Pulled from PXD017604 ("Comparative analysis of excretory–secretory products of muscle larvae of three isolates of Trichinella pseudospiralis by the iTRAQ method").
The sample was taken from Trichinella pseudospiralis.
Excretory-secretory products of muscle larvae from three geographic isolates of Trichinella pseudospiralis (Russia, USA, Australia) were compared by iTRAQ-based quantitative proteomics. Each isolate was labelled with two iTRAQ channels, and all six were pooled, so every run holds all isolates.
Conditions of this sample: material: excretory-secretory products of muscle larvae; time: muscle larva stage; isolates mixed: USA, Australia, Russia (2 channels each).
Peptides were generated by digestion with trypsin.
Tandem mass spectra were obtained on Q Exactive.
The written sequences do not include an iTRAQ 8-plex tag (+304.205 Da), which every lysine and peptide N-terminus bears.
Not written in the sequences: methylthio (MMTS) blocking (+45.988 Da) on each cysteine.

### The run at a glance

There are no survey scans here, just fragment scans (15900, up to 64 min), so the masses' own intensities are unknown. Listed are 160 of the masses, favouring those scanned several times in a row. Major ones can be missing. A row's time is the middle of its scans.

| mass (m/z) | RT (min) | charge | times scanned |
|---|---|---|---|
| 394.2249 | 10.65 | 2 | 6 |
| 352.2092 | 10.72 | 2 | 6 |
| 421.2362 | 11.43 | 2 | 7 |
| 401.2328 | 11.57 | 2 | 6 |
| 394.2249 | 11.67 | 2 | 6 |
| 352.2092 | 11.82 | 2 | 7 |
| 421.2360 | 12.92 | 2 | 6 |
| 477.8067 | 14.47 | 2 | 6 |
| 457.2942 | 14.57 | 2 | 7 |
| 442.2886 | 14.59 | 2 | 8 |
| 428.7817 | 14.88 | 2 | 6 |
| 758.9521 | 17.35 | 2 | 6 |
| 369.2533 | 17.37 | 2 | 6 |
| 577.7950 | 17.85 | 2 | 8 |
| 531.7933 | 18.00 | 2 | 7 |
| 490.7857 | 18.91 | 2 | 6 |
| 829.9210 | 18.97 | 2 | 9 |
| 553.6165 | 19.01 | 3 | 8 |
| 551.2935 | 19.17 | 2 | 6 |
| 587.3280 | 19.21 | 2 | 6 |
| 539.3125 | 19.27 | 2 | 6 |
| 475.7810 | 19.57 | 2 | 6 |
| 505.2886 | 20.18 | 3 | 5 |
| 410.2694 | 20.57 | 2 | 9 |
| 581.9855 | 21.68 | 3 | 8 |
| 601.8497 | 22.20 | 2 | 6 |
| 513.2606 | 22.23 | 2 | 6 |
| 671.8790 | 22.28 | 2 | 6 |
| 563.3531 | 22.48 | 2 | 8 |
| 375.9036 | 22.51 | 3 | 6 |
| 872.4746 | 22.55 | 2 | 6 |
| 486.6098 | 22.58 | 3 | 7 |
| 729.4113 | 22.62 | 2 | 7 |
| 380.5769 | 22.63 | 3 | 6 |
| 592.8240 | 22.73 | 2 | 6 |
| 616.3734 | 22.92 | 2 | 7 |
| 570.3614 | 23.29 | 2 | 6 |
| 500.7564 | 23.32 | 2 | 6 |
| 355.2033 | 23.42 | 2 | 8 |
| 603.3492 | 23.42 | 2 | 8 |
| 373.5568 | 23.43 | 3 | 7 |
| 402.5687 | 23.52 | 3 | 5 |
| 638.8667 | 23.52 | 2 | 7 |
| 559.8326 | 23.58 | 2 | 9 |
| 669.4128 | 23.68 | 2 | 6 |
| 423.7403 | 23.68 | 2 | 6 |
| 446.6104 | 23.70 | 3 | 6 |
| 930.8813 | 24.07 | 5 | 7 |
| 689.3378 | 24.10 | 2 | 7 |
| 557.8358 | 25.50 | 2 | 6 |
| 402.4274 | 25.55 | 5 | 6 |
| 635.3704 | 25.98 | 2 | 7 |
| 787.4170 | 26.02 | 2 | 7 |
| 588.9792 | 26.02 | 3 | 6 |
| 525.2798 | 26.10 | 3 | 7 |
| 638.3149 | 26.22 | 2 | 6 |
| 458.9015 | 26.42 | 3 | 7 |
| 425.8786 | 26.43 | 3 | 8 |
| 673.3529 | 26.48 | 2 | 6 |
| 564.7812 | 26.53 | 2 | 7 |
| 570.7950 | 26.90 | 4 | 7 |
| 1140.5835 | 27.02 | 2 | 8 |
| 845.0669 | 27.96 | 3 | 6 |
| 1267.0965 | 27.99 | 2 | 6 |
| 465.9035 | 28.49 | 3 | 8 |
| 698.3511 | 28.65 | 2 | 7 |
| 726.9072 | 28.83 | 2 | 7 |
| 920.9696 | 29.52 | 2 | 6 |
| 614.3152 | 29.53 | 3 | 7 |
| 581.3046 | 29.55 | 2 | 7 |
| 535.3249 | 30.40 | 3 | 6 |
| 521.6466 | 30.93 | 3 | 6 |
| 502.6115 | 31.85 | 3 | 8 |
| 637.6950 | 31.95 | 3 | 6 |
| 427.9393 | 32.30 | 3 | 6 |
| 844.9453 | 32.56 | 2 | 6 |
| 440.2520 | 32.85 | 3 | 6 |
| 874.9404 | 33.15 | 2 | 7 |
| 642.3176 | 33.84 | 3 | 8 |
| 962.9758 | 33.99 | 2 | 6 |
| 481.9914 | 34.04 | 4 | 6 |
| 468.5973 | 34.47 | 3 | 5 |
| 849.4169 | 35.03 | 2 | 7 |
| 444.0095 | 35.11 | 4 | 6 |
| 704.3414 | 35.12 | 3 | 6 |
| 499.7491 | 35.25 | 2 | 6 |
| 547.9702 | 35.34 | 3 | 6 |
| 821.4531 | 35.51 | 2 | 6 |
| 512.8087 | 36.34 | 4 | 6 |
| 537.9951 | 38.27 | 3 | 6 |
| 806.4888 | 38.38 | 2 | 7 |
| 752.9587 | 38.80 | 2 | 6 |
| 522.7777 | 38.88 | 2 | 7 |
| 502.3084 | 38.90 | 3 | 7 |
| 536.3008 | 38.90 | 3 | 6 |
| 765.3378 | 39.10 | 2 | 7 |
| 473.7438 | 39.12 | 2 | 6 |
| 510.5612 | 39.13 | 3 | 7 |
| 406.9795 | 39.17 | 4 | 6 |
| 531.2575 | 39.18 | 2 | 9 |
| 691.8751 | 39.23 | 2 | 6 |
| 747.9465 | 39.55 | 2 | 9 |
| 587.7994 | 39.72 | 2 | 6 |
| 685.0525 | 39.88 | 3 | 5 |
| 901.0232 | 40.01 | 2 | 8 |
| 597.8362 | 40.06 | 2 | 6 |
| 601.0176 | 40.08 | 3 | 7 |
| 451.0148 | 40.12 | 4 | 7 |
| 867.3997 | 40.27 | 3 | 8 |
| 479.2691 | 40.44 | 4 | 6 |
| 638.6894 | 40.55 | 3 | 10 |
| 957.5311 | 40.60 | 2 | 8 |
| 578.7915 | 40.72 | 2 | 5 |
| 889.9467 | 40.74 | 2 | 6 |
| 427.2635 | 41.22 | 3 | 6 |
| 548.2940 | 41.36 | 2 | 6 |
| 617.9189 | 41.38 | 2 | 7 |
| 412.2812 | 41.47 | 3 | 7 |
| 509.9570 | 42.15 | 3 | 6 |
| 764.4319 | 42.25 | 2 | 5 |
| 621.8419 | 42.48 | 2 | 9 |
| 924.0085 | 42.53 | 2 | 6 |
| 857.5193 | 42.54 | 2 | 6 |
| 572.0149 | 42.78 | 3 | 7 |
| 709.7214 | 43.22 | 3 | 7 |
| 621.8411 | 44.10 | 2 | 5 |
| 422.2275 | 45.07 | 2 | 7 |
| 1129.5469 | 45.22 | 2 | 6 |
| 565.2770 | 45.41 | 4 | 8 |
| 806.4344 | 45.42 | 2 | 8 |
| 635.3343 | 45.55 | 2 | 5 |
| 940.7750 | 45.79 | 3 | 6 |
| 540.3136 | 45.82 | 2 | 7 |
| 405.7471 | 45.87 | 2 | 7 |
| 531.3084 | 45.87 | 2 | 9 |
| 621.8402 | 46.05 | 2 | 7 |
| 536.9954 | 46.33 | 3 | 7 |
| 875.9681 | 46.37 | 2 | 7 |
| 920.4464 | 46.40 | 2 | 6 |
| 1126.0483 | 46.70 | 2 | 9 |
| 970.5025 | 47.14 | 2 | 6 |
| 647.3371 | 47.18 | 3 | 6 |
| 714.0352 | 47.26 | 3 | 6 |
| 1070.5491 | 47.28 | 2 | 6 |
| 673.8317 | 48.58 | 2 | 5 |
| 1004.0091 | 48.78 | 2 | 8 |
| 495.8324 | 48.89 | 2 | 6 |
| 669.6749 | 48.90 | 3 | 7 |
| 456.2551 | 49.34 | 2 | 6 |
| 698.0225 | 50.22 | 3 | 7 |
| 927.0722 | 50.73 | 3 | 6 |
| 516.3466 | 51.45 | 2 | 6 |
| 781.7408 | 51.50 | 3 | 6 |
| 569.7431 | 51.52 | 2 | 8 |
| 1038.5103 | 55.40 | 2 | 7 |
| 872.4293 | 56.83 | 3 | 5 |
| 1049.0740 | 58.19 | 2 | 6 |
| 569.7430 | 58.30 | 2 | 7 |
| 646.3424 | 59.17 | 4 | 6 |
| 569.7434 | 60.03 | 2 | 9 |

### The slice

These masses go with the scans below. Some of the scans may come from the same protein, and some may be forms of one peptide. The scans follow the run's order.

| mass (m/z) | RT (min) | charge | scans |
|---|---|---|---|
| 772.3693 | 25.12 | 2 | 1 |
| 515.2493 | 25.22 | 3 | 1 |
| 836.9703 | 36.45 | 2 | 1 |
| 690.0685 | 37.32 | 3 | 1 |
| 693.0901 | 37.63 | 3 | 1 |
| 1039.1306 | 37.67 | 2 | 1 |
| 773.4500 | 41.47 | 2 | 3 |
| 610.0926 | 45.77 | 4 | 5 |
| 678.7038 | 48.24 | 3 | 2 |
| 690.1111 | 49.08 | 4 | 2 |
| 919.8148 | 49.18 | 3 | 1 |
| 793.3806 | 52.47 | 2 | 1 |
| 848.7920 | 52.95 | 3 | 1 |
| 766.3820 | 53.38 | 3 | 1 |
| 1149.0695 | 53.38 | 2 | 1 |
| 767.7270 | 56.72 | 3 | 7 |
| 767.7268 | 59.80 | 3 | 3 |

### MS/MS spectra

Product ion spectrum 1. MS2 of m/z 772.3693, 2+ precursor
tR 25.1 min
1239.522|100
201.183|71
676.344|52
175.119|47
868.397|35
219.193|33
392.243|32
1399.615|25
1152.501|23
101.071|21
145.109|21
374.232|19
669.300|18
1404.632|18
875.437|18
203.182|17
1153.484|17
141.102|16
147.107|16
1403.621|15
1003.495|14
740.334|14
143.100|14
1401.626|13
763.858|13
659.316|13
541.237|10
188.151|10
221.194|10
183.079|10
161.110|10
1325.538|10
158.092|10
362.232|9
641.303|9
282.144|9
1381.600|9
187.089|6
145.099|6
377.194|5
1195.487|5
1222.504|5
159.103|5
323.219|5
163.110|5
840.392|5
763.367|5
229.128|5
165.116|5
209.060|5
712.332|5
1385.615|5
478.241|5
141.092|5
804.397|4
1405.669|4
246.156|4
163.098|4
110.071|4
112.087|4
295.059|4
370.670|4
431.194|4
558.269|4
Candidates, best first: {"SCQAQPTTMAR": "99%"}
Source protein: Kappa-casein (CSN3, P02668, Bos taurus), a common contaminant
What each peak is:
  101.071 Q immonium
  112.087 R-NH3 immonium
  158.092 y1-NH3
  175.119 y1
  229.128 y2-NH3
  246.156 y2
  377.194 y3
  392.243 b1
  431.194 int(PTTM)
  478.241 y4
  541.237 b2
  641.303 a3
  659.316 y6-NH3
  669.300 b3
  676.344 y6
  740.334 b4
  763.367 prec-H2O²⁺
  763.858 prec-NH3²⁺
  804.397 y7
  840.392 a5
  868.397 b5
  875.437 y8
  1003.495 y9
  1152.501 y10

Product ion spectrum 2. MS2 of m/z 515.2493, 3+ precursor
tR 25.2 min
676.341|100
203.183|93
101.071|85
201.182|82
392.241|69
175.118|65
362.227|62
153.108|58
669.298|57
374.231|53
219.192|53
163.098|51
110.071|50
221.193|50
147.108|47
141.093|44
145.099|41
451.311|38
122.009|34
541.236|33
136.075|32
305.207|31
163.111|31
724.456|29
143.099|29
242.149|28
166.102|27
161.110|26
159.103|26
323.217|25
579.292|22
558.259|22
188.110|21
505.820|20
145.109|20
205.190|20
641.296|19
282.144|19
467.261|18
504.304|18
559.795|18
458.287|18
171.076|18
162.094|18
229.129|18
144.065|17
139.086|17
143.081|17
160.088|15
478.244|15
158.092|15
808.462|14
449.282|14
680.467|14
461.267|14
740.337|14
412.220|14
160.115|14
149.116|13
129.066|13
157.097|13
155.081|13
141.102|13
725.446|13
Same neutral mass as scan 1, at another charge and at about the same time. Recurring here: that scan's b1, b2, b3, b4, y1, y4 and y6.
Candidates, best first: {"SCQAQPTTMAR": "99%"}
Source protein: Kappa-casein (CSN3, P02668, Bos taurus), a common contaminant
What each peak is:
  101.071 Q immonium
  158.092 y1-NH3
  175.118 y1
  229.129 y2-NH3
  392.241 b1
  478.244 y4
  541.236 b2
  579.292 y5
  641.296 a3
  669.298 b3
  676.341 y6
  740.337 b4

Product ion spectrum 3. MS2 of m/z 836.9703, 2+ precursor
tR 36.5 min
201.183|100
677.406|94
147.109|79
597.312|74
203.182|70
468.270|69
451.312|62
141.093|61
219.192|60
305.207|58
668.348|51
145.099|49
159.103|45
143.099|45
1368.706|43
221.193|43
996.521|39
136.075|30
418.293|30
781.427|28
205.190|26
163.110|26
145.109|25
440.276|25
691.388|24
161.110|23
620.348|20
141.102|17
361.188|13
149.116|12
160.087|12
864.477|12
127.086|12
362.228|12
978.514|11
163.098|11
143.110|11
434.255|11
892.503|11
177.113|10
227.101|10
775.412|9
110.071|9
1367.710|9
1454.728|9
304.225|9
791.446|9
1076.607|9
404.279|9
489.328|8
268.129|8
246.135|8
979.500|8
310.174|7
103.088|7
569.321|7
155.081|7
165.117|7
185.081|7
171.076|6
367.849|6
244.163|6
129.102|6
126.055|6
Candidates, best first: {"YEALTNPEK": "95%"}
Source protein: Heat shock protein 90 (Hsp83, A0A0V0YLR9)
What each peak is:
  136.075 Y immonium
  305.207 tag ion
  440.276 a1
  451.312 y1
  468.270 b1
  569.321 a2
  597.312 b2
  668.348 b3
  677.406 y3
  781.427 b4
  791.446 y4
  978.514 b6-H2O
  979.500 b6-NH3
  996.521 b6
  1076.607 y7

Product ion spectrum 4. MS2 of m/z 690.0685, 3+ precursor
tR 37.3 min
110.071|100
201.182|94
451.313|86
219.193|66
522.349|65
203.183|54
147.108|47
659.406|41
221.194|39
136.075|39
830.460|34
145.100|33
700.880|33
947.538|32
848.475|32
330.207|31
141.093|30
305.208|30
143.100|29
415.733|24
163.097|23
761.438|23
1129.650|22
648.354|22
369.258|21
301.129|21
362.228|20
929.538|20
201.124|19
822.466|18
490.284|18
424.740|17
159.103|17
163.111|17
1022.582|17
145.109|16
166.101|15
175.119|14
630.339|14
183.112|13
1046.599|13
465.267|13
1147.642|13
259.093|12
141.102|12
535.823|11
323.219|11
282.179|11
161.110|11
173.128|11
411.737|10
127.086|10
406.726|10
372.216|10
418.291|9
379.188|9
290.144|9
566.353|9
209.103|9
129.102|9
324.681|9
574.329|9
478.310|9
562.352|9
Candidates, best first: {"GQGTLSVVTVYHAK": "99%"}
Source protein: Complement C3 (C3, Q2UVX4, Bos taurus), a common contaminant
What each peak is:
  110.071 H immonium
  136.075 Y immonium
  305.208 tag ion
  330.207 y3²⁺
  362.228 b1
  411.737 y4²⁺
  451.313 y1
  490.284 b2
  522.349 y2
  630.339 b4-H2O
  648.354 b4
  659.406 y3
  761.438 b5
  822.466 y4
  830.460 b6-H2O
  848.475 b6
  947.538 b7
  1022.582 y6
  1046.599 b8
  1129.650 b9-H2O
  1147.642 b9

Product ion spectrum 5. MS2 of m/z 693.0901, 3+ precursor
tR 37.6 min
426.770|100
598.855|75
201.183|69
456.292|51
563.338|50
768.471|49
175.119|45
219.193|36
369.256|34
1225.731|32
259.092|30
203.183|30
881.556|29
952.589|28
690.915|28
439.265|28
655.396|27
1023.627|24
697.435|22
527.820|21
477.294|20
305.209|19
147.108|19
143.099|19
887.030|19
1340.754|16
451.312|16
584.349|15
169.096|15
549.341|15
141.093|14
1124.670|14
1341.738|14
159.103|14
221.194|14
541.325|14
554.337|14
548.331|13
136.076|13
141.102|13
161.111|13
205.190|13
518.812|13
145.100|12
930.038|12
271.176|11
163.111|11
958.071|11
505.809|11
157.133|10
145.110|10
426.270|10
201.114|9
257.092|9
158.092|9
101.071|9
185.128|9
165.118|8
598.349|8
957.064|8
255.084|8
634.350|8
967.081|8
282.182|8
Candidates, best first: {"KDTTAAIALQPALR": "99%"}
Source protein: Superoxide dismutase [Mn], mitochondrial (Sod2, A0A0V1F6R8)
What each peak is:
  101.071 Q immonium
  141.102 int(PA-CO)
  157.133 int(AI-CO)
  158.092 y1-NH3
  169.096 int(PA)
  175.119 y1
  185.128 int(AI)
  271.176 y2-NH3
  282.182 int(PAL)
  305.209 tag ion
  369.256 b1²⁺
  426.270 int(IALQ)
  426.770 b2²⁺
  439.265 y4-NH3
  456.292 y4
  477.294 b3²⁺
  518.812 b4-H2O²⁺
  527.820 b4²⁺
  554.337 b5-H2O²⁺
  563.338 b5²⁺
  584.349 y5
  598.855 b6²⁺
  655.396 b7²⁺
  690.915 b8²⁺
  697.435 y6
  768.471 y7
  881.556 y8
  887.030 b12-NH3²⁺
  952.589 y9
  1023.627 y10
  1124.670 y11
  1225.731 y12
  1340.754 y13

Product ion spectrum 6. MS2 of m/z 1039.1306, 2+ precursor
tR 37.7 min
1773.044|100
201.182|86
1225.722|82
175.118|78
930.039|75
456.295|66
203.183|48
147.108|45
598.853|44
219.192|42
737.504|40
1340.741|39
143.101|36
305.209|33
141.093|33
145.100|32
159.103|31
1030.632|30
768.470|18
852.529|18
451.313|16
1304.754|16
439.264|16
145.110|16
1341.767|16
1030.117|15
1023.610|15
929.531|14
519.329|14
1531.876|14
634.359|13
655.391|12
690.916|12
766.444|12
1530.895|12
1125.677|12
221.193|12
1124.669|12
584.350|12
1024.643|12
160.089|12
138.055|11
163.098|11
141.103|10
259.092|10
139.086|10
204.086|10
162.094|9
Same neutral mass as scan 5, at another charge and at about the same time. Recurring here: scan 5's b8²⁺, y1, y4, y5, y7, y11, y12 and y13.
Candidates, best first: {"KDTTAAIALQPALR": "99%"}
Source protein: Superoxide dismutase [Mn], mitochondrial (Sod2, A0A0V1F6R8)
What each peak is:
  175.118 y1
  305.209 tag ion
  439.264 y4-NH3
  456.295 y4
  584.350 y5
  655.391 b7²⁺
  690.916 b8²⁺
  737.504 b1
  768.470 y7
  852.529 b2
  1030.117 prec-H2O²⁺
  1030.632 prec-NH3²⁺
  1124.669 y11
  1125.677 b5
  1225.722 y12
  1340.741 y13
  1773.044 b12-NH3

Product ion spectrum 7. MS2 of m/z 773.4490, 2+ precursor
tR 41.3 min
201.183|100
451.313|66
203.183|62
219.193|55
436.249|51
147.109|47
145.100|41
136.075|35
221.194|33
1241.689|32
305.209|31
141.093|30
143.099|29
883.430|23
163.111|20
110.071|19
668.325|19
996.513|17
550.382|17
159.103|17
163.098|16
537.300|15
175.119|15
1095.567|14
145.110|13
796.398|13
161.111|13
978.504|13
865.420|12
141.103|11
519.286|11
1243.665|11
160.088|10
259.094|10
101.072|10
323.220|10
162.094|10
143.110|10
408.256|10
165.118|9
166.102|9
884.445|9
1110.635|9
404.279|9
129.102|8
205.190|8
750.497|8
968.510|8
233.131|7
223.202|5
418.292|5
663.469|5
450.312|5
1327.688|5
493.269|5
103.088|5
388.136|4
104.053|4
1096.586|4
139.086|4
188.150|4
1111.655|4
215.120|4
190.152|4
Candidates, best first: {"MTMQSLVK": "99%"}
Source protein: Leukocyte elastase inhibitor (serpinb1, G3FZ84)
What each peak is:
  101.072 Q immonium
  104.053 M immonium
  305.209 tag ion
  408.256 a1
  436.249 b1
  451.313 y1
  519.286 b2-H2O
  537.300 b2
  550.382 y2
  663.469 y3
  668.325 b3
  750.497 y4
  796.398 b4
  865.420 b5-H2O
  883.430 b5
  968.510 a6
  978.504 b6-H2O
  996.513 b6
  1095.567 b7
  1110.635 y7

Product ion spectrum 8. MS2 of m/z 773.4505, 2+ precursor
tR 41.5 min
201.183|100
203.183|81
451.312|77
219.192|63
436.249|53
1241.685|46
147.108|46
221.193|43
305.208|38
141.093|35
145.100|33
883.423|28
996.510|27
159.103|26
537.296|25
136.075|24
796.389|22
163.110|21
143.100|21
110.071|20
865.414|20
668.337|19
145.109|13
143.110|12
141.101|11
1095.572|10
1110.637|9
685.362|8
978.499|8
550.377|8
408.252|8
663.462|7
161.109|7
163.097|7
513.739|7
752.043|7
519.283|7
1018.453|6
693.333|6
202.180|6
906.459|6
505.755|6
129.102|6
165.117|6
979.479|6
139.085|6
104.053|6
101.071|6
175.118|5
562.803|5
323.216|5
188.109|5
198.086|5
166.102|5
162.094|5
Same precursor as scan 7 and at about the same time. The peaks in common include that scan's b4, b5, b6, b7, y1, y2, y3 and y7.
Candidates, best first: {"MTMQSLVK": "99%"}
Source protein: Leukocyte elastase inhibitor (serpinb1, G3FZ84)
What each peak is:
  101.071 Q immonium
  104.053 M immonium
  305.208 tag ion
  408.252 a1
  436.249 b1
  451.312 y1
  519.283 b2-H2O
  537.296 b2
  550.377 y2
  663.462 y3
  668.337 b3
  796.389 b4
  865.414 b5-H2O
  883.423 b5
  978.499 b6-H2O
  979.479 b6-NH3
  996.510 b6
  1095.572 b7
  1110.637 y7

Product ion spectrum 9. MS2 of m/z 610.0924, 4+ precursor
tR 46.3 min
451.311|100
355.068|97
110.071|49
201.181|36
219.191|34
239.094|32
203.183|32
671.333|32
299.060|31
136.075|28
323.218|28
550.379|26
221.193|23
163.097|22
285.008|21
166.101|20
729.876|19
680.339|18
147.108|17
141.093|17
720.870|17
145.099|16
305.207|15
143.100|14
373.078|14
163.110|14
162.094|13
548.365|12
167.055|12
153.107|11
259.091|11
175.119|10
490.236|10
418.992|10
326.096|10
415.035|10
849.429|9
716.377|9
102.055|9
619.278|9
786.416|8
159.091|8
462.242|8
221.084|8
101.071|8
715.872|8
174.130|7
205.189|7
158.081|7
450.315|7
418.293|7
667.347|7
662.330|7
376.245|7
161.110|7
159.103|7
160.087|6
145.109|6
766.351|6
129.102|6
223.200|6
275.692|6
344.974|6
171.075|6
Candidates, best first: unidentified

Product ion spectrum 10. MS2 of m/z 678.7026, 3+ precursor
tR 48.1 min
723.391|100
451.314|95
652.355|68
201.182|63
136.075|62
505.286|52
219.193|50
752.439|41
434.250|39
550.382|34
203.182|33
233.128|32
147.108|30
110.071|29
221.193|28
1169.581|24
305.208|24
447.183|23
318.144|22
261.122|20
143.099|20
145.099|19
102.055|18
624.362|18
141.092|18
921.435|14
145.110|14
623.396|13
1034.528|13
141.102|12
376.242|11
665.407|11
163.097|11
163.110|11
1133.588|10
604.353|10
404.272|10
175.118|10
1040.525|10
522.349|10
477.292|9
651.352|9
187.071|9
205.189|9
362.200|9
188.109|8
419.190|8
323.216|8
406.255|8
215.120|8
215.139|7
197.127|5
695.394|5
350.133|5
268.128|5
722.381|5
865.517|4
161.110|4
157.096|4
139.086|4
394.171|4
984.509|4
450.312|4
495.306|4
Candidates, best first: {"EAFAPYGEISDVK": "99%"}
Source protein: Nucleolysin TIAR (TIAL1, A0A0V1KBK9)
What each peak is:
  102.055 E immonium
  136.075 Y immonium
  187.071 int(GE)
  233.128 int(PY-CO)
  261.122 int(PY)
  305.208 tag ion
  318.144 int(PYG)
  350.133 int(YGE)
  406.255 a1
  434.250 b1
  447.183 int(PYGE)
  451.314 y1
  477.292 a2
  505.286 b2
  550.382 y2
  624.362 a3
  652.355 b3
  665.407 y3
  695.394 a4
  723.391 b4
  752.439 y4
  865.517 y5
  1040.525 b7

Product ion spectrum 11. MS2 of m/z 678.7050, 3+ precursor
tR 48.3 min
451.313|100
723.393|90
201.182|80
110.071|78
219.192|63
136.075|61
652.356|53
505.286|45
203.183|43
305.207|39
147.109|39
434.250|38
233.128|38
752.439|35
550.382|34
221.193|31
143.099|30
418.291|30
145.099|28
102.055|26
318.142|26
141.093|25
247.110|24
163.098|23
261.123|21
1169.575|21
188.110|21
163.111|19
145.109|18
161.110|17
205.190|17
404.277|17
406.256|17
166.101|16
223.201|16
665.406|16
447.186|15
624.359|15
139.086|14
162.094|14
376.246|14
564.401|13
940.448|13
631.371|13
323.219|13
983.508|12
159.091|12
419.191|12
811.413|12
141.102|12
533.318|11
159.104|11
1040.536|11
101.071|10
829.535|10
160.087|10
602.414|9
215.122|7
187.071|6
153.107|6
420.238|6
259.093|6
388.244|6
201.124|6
The same precursor as scan 10 and at about the same time. The peaks in common include that scan's b2, b3, b4, b7, y1, y2, y3 and y4.
Candidates, best first: {"EAFAPYGEISDVK": "99%"}
Source protein: Nucleolysin TIAR (TIAL1, A0A0V1KBK9)
What each peak is:
  102.055 E immonium
  136.075 Y immonium
  305.207 tag ion
  318.142 int(PYG)
  406.256 a1
  434.250 b1
  447.186 int(PYGE)
  451.313 y1
  505.286 b2
  550.382 y2
  624.359 a3
  652.356 b3
  665.406 y3
  723.393 b4
  752.439 y4
  983.508 b6
  1040.536 b7
  1169.575 b8

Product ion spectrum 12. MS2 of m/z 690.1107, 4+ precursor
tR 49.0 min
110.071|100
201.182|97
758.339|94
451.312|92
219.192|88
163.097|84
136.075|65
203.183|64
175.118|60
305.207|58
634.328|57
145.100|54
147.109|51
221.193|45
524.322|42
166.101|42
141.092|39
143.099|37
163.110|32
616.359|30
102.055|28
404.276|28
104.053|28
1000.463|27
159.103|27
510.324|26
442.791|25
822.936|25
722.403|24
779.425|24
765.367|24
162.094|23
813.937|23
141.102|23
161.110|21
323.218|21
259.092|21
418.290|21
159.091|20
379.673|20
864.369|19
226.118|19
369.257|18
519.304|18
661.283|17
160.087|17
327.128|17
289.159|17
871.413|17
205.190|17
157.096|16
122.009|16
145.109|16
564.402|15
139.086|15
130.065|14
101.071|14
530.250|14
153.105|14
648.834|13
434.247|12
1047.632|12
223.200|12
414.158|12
Candidates, best first: {"KFYPSPDNSIEIPMMSHR": "99%"}
Source protein: Leukocyte elastase inhibitor (serpinb1, G3FZ84)
What each peak is:
  102.055 E immonium
  104.053 M immonium
  110.071 H immonium
  136.075 Y immonium
  175.118 y1
  327.128 int(PDN)
  369.257 b1²⁺
  379.673 y6²⁺
  414.158 int(SPDN)
  442.791 b2²⁺
  524.322 b3²⁺
  530.250 y4
  616.359 b5²⁺
  661.283 y5
  722.403 b7²⁺
  758.339 y6
  779.425 b8²⁺
  813.937 b9-H2O²⁺
  822.936 b9²⁺
  871.413 y7
  1000.463 y8
  1047.632 b3

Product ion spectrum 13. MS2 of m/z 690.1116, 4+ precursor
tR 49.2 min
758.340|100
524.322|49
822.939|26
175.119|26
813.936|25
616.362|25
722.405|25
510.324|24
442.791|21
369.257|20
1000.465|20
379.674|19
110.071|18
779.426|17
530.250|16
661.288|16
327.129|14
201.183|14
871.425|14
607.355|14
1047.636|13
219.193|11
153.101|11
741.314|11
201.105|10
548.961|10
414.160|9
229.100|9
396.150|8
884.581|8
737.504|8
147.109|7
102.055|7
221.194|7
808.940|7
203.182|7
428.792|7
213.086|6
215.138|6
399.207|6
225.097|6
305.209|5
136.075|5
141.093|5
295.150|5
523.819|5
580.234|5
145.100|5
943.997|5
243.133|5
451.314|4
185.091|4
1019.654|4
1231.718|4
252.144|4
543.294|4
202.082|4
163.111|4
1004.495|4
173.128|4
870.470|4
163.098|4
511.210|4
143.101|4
Same precursor as scan 12 and at about the same time. The peaks in common include that scan's b9²⁺, y1, y4, y5, y6, y6²⁺, y7 and y8.
Candidates, best first: {"KFYPSPDNSIEIPMMSHR": "99%"}
Source protein: Leukocyte elastase inhibitor (serpinb1, G3FZ84)
What each peak is:
  102.055 E immonium
  110.071 H immonium
  136.075 Y immonium
  175.119 y1
  185.091 int(PS)
  201.105 int(PM-CO)
  202.082 int(NS)
  213.086 int(PD)
  215.138 int(IE-CO)
  225.097 int(SH)
  229.100 int(PM)
  243.133 int(IE)
  295.150 y2-NH3
  305.209 tag ion
  327.129 int(PDN)
  369.257 b1²⁺
  379.674 y6²⁺
  399.207 y3
  414.160 int(SPDN)
  442.791 b2²⁺
  511.210 int(PSPDN)
  524.322 b3²⁺
  530.250 y4
  607.355 b5-H2O²⁺
  616.362 b5²⁺
  661.288 y5
  722.405 b7²⁺
  737.504 b1
  741.314 y6-NH3
  758.340 y6
  779.426 b8²⁺
  813.936 b9-H2O²⁺
  822.939 b9²⁺
  870.470 b10-H2O²⁺
  871.425 y7
  884.581 b2
  943.997 b11²⁺
  1000.465 y8
  1019.654 a3
  1047.636 b3
  1231.718 b5

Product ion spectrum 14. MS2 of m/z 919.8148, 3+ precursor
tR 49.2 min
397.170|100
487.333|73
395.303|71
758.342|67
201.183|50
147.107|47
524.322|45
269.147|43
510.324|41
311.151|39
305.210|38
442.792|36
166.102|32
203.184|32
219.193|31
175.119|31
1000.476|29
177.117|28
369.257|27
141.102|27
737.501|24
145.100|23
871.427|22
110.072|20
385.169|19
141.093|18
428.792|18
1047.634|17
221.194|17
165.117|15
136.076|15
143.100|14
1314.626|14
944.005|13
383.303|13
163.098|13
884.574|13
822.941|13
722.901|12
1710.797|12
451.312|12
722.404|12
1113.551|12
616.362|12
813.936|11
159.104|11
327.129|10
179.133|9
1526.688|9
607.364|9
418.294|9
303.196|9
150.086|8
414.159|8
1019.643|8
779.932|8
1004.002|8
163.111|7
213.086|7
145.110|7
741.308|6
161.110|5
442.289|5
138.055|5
The same neutral mass as scan 13, at another charge and at about the same time. Recurring here: scan 13's b5²⁺, b7²⁺, b9²⁺, b11²⁺, y1, y6, y7 and y8.
Candidates, best first: {"KFYPSPDNSIEIPMMSHR": "99%"}
Source protein: Leukocyte elastase inhibitor (serpinb1, G3FZ84)
What each peak is:
  110.072 H immonium
  136.076 Y immonium
  175.119 y1
  305.210 tag ion
  327.129 int(PDN)
  369.257 b1²⁺
  397.170 int(PSPD)
  414.159 int(SPDN)
  442.792 b2²⁺
  524.322 b3²⁺
  607.364 b5-H2O²⁺
  616.362 b5²⁺
  722.404 b7²⁺
  722.901 b7²⁺ 13C
  737.501 b1
  741.308 y6-NH3
  758.342 y6
  813.936 b9-H2O²⁺
  822.941 b9²⁺
  871.427 y7
  884.574 b2
  944.005 b11²⁺
  1000.476 y8
  1019.643 a3
  1047.634 b3
  1113.551 y9
  1314.626 y11
  1526.688 y13
  1710.797 y15

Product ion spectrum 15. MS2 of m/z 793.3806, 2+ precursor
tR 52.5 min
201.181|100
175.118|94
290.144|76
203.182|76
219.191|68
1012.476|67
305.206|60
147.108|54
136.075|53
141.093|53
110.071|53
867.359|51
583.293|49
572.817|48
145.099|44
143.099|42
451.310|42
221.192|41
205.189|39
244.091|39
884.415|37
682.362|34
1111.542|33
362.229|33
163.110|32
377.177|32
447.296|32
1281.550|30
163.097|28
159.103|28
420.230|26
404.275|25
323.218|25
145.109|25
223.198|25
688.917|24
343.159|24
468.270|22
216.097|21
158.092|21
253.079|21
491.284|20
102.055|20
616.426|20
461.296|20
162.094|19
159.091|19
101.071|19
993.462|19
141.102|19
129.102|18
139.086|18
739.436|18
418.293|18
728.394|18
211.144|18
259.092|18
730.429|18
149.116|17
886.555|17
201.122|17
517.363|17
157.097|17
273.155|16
Candidates, best first: {"WLDAPYMDDR": "60%"}
Source protein: Vinculin (T4C_8117, A0A0V1IXK2), if the peptide is right
What each peak is:
  136.075 Y immonium
  158.092 y1-NH3
  159.091 W immonium
  175.118 y1
  290.144 y2
  491.284 b1
  867.359 y7

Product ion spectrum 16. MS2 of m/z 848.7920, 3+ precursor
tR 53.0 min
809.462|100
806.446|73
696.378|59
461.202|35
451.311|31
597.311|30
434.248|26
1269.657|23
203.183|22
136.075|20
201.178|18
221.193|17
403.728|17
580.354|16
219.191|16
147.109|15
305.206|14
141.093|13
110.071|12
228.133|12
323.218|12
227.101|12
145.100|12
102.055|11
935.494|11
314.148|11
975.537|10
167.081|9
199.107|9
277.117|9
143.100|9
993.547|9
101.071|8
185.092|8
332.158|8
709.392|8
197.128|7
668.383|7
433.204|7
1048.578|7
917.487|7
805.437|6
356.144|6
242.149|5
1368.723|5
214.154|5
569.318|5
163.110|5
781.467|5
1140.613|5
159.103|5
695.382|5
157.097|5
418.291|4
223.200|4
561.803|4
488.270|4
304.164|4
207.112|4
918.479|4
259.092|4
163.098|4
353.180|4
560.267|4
Candidates, best first: {"EYVLPSFEVQLEPEEK": "99%"}
Source protein: Complement C3 (C3, Q2UVX4, Bos taurus), a common contaminant
What each peak is:
  101.071 Q immonium
  102.055 E immonium
  136.075 Y immonium
  157.097 int(PS-CO)
  167.081 int(PS-H2O)
  185.092 int(PS)
  199.107 int(EP-CO)
  214.154 int(QL-CO)
  227.101 int(EP)
  228.133 int(VQ)
  242.149 int(QL)
  259.092 int(EE)
  277.117 int(FE)
  314.148 int(PSF-H2O)
  332.158 int(PSF)
  356.144 int(EPE)
  403.728 y4²⁺
  434.248 b1
  451.311 y1
  461.202 int(PSFE)
  560.267 int(PSFEV)
  569.318 a2
  580.354 y2
  597.311 b2
  668.383 a3
  696.378 b3
  709.392 y3
  781.467 a4
  806.446 y4
  809.462 b4
  917.487 y5-H2O
  935.494 y5
  975.537 b6-H2O
  993.547 b6
  1048.578 y6
  1140.613 b7
  1269.657 b8
  1368.723 b9

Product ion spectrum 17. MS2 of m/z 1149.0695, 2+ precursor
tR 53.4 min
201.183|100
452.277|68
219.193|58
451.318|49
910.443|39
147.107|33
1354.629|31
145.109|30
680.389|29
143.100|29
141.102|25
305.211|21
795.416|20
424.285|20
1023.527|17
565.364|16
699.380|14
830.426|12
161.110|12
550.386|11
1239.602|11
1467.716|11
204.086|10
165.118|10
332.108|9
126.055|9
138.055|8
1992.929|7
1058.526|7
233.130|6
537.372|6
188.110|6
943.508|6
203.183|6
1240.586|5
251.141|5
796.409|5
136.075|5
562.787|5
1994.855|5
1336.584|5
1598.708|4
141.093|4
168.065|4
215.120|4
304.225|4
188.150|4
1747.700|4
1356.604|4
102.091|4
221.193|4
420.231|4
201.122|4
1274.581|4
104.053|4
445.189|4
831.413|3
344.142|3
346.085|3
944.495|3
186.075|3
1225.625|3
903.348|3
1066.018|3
Candidates, best first: {"FLDDDLTDDIMCVK": "99%"}
Source protein: Alpha-lactalbumin (LALBA, P00711, Bos taurus), a common contaminant
What each peak is:
  104.053 M immonium
  305.211 tag ion
  332.108 int(TDD)
  344.142 int(LDD)
  346.085 int(DDD)
  424.285 a1
  445.189 int(DDLT)
  451.318 y1
  452.277 b1
  537.372 a2
  550.386 y2
  565.364 b2
  680.389 b3
  699.380 y3
  795.416 b4
  830.426 y4
  910.443 b5
  943.508 y5
  1023.527 b6
  1058.526 y6
  1239.602 b8
  1354.629 b9
  1467.716 b10

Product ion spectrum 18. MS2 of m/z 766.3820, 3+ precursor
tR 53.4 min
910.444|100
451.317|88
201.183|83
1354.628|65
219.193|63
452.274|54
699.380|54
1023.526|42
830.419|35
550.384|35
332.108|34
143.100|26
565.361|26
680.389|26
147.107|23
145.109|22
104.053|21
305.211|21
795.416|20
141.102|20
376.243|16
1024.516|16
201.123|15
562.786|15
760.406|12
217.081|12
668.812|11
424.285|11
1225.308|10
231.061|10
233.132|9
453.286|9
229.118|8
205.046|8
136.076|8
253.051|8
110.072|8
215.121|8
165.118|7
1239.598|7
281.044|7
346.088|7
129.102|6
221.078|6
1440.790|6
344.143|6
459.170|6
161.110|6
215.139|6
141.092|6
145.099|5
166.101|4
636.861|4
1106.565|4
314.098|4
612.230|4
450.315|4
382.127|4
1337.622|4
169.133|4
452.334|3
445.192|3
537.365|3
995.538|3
The same neutral mass as scan 17, in a different charge state and at about the same time. Recurring here: scan 17's b5, b6, b8, b9, y1, y2, y3 and y4.
Candidates, best first: {"FLDDDLTDDIMCVK": "99%"}
Source protein: Alpha-lactalbumin (LALBA, P00711, Bos taurus), a common contaminant
What each peak is:
  104.053 M immonium
  201.123 int(LD-CO)
  215.139 int(LT)
  217.081 int(TD)
  229.118 int(LD)
  231.061 int(DD)
  253.051 int(MC-CO)
  281.044 int(MC)
  305.211 tag ion
  314.098 int(TDD-H2O)
  332.108 int(TDD)
  344.143 int(LDD)
  346.088 int(DDD)
  424.285 a1
  445.192 int(DDLT)
  451.317 y1
  459.170 int(LDDD)
  537.365 a2
  550.384 y2
  565.361 b2
  680.389 b3
  699.380 y3
  795.416 b4
  830.419 y4
  910.444 b5
  1023.526 b6
  1106.565 b7-H2O
  1239.598 b8
  1354.628 b9

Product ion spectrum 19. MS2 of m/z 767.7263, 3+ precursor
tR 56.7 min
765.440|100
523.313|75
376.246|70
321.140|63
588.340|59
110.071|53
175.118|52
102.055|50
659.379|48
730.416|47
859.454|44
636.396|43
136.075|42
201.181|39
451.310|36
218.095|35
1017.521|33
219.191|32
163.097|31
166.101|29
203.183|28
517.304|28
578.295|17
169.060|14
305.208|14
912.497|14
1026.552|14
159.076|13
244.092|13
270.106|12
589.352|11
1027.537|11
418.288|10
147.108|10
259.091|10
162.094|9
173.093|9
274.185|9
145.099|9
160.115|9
Candidates, best first: {"AFLEFNEEGTEAAAATAVR": "99%"}
Source protein: Leukocyte elastase inhibitor (serpinb1, G3FZ84)
What each peak is:
  102.055 E immonium
  159.076 int(GT)
  175.118 y1
  244.092 int(NE)
  259.091 int(EE)
  274.185 y2
  305.208 tag ion
  376.246 b1
  517.304 y5
  523.313 b2
  588.340 y6
  636.396 b3
  659.379 y7
  730.416 y8
  765.440 b4
  859.454 y9
  912.497 b5
  1017.521 y11
  1026.552 b6

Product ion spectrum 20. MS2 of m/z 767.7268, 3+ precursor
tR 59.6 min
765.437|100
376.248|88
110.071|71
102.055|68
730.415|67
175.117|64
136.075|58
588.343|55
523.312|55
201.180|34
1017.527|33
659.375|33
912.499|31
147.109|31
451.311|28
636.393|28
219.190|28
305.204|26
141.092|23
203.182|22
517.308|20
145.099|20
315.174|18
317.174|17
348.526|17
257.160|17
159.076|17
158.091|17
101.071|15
The same precursor as scan 19, but 3 min later. Recurring here: that scan's b4, b5, y1, y5, y6, y7, y8 and y11.
Candidates, best first: {"AFLEFNEEGTEAAAATAVR": "99%"}
Source protein: Leukocyte elastase inhibitor (serpinb1, G3FZ84)
What each peak is:
  102.055 E immonium
  158.091 y1-NH3
  159.076 int(GT)
  175.117 y1
  257.160 y2-NH3
  376.248 b1
  517.308 y5
  523.312 b2
  588.343 y6
  636.393 b3
  659.375 y7
  730.415 y8
  765.437 b4
  912.499 b5
  1017.527 y11

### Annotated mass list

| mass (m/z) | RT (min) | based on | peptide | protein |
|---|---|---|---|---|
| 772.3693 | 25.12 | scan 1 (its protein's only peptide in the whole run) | SCQAQPTTMAR | CSN3 of Bos taurus, a contaminant (rests on one peptide) |
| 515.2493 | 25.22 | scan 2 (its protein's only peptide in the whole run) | SCQAQPTTMAR | CSN3 of Bos taurus, a contaminant (rests on one peptide) |
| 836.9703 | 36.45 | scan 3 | YEALTNPEK | Hsp83 |
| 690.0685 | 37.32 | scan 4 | GQGTLSVVTVYHAK | C3 of Bos taurus, a contaminant |
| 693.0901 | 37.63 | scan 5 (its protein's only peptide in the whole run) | KDTTAAIALQPALR | Sod2 (rests on one peptide) |
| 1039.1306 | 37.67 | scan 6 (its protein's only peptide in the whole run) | KDTTAAIALQPALR | Sod2 (rests on one peptide) |
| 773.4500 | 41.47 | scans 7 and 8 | MTMQSLVK | serpinb1 |
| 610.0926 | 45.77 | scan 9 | unknown | - |
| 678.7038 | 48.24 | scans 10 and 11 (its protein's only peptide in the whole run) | EAFAPYGEISDVK | TIAL1 (rests on one peptide) |
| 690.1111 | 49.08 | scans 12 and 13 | KFYPSPDNSIEIPMMSHR | serpinb1 |
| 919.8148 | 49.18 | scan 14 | KFYPSPDNSIEIPMMSHR | serpinb1 |
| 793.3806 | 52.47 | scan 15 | WLDAPYMDDR (uncertain) | Vinculin (A0A0V1IXK2), if the peptide is right |
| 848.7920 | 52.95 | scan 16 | EYVLPSFEVQLEPEEK | C3 of Bos taurus, a contaminant |
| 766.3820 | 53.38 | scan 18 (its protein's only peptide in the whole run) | FLDDDLTDDIMCVK | LALBA of Bos taurus, a contaminant (rests on one peptide) |
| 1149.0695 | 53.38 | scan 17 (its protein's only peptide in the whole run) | FLDDDLTDDIMCVK | LALBA of Bos taurus, a contaminant (rests on one peptide) |
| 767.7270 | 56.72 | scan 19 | AFLEFNEEGTEAAAATAVR | serpinb1 |
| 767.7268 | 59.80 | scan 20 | AFLEFNEEGTEAAAATAVR | serpinb1 |

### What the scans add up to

- Scans 4 and 16: 2 peptides of Complement C3 (C3, Q2UVX4, Bos taurus), a common contaminant. These scans cover residues 225-240 and 1337-1350 of its 1661 residues.
- Scans 7, 8, 12, 13, 14, 19 and 20: 3 peptides of Leukocyte elastase inhibitor (serpinb1, G3FZ84). These scans cover residues 67-74, 183-200 and 313-331 of its 373 residues.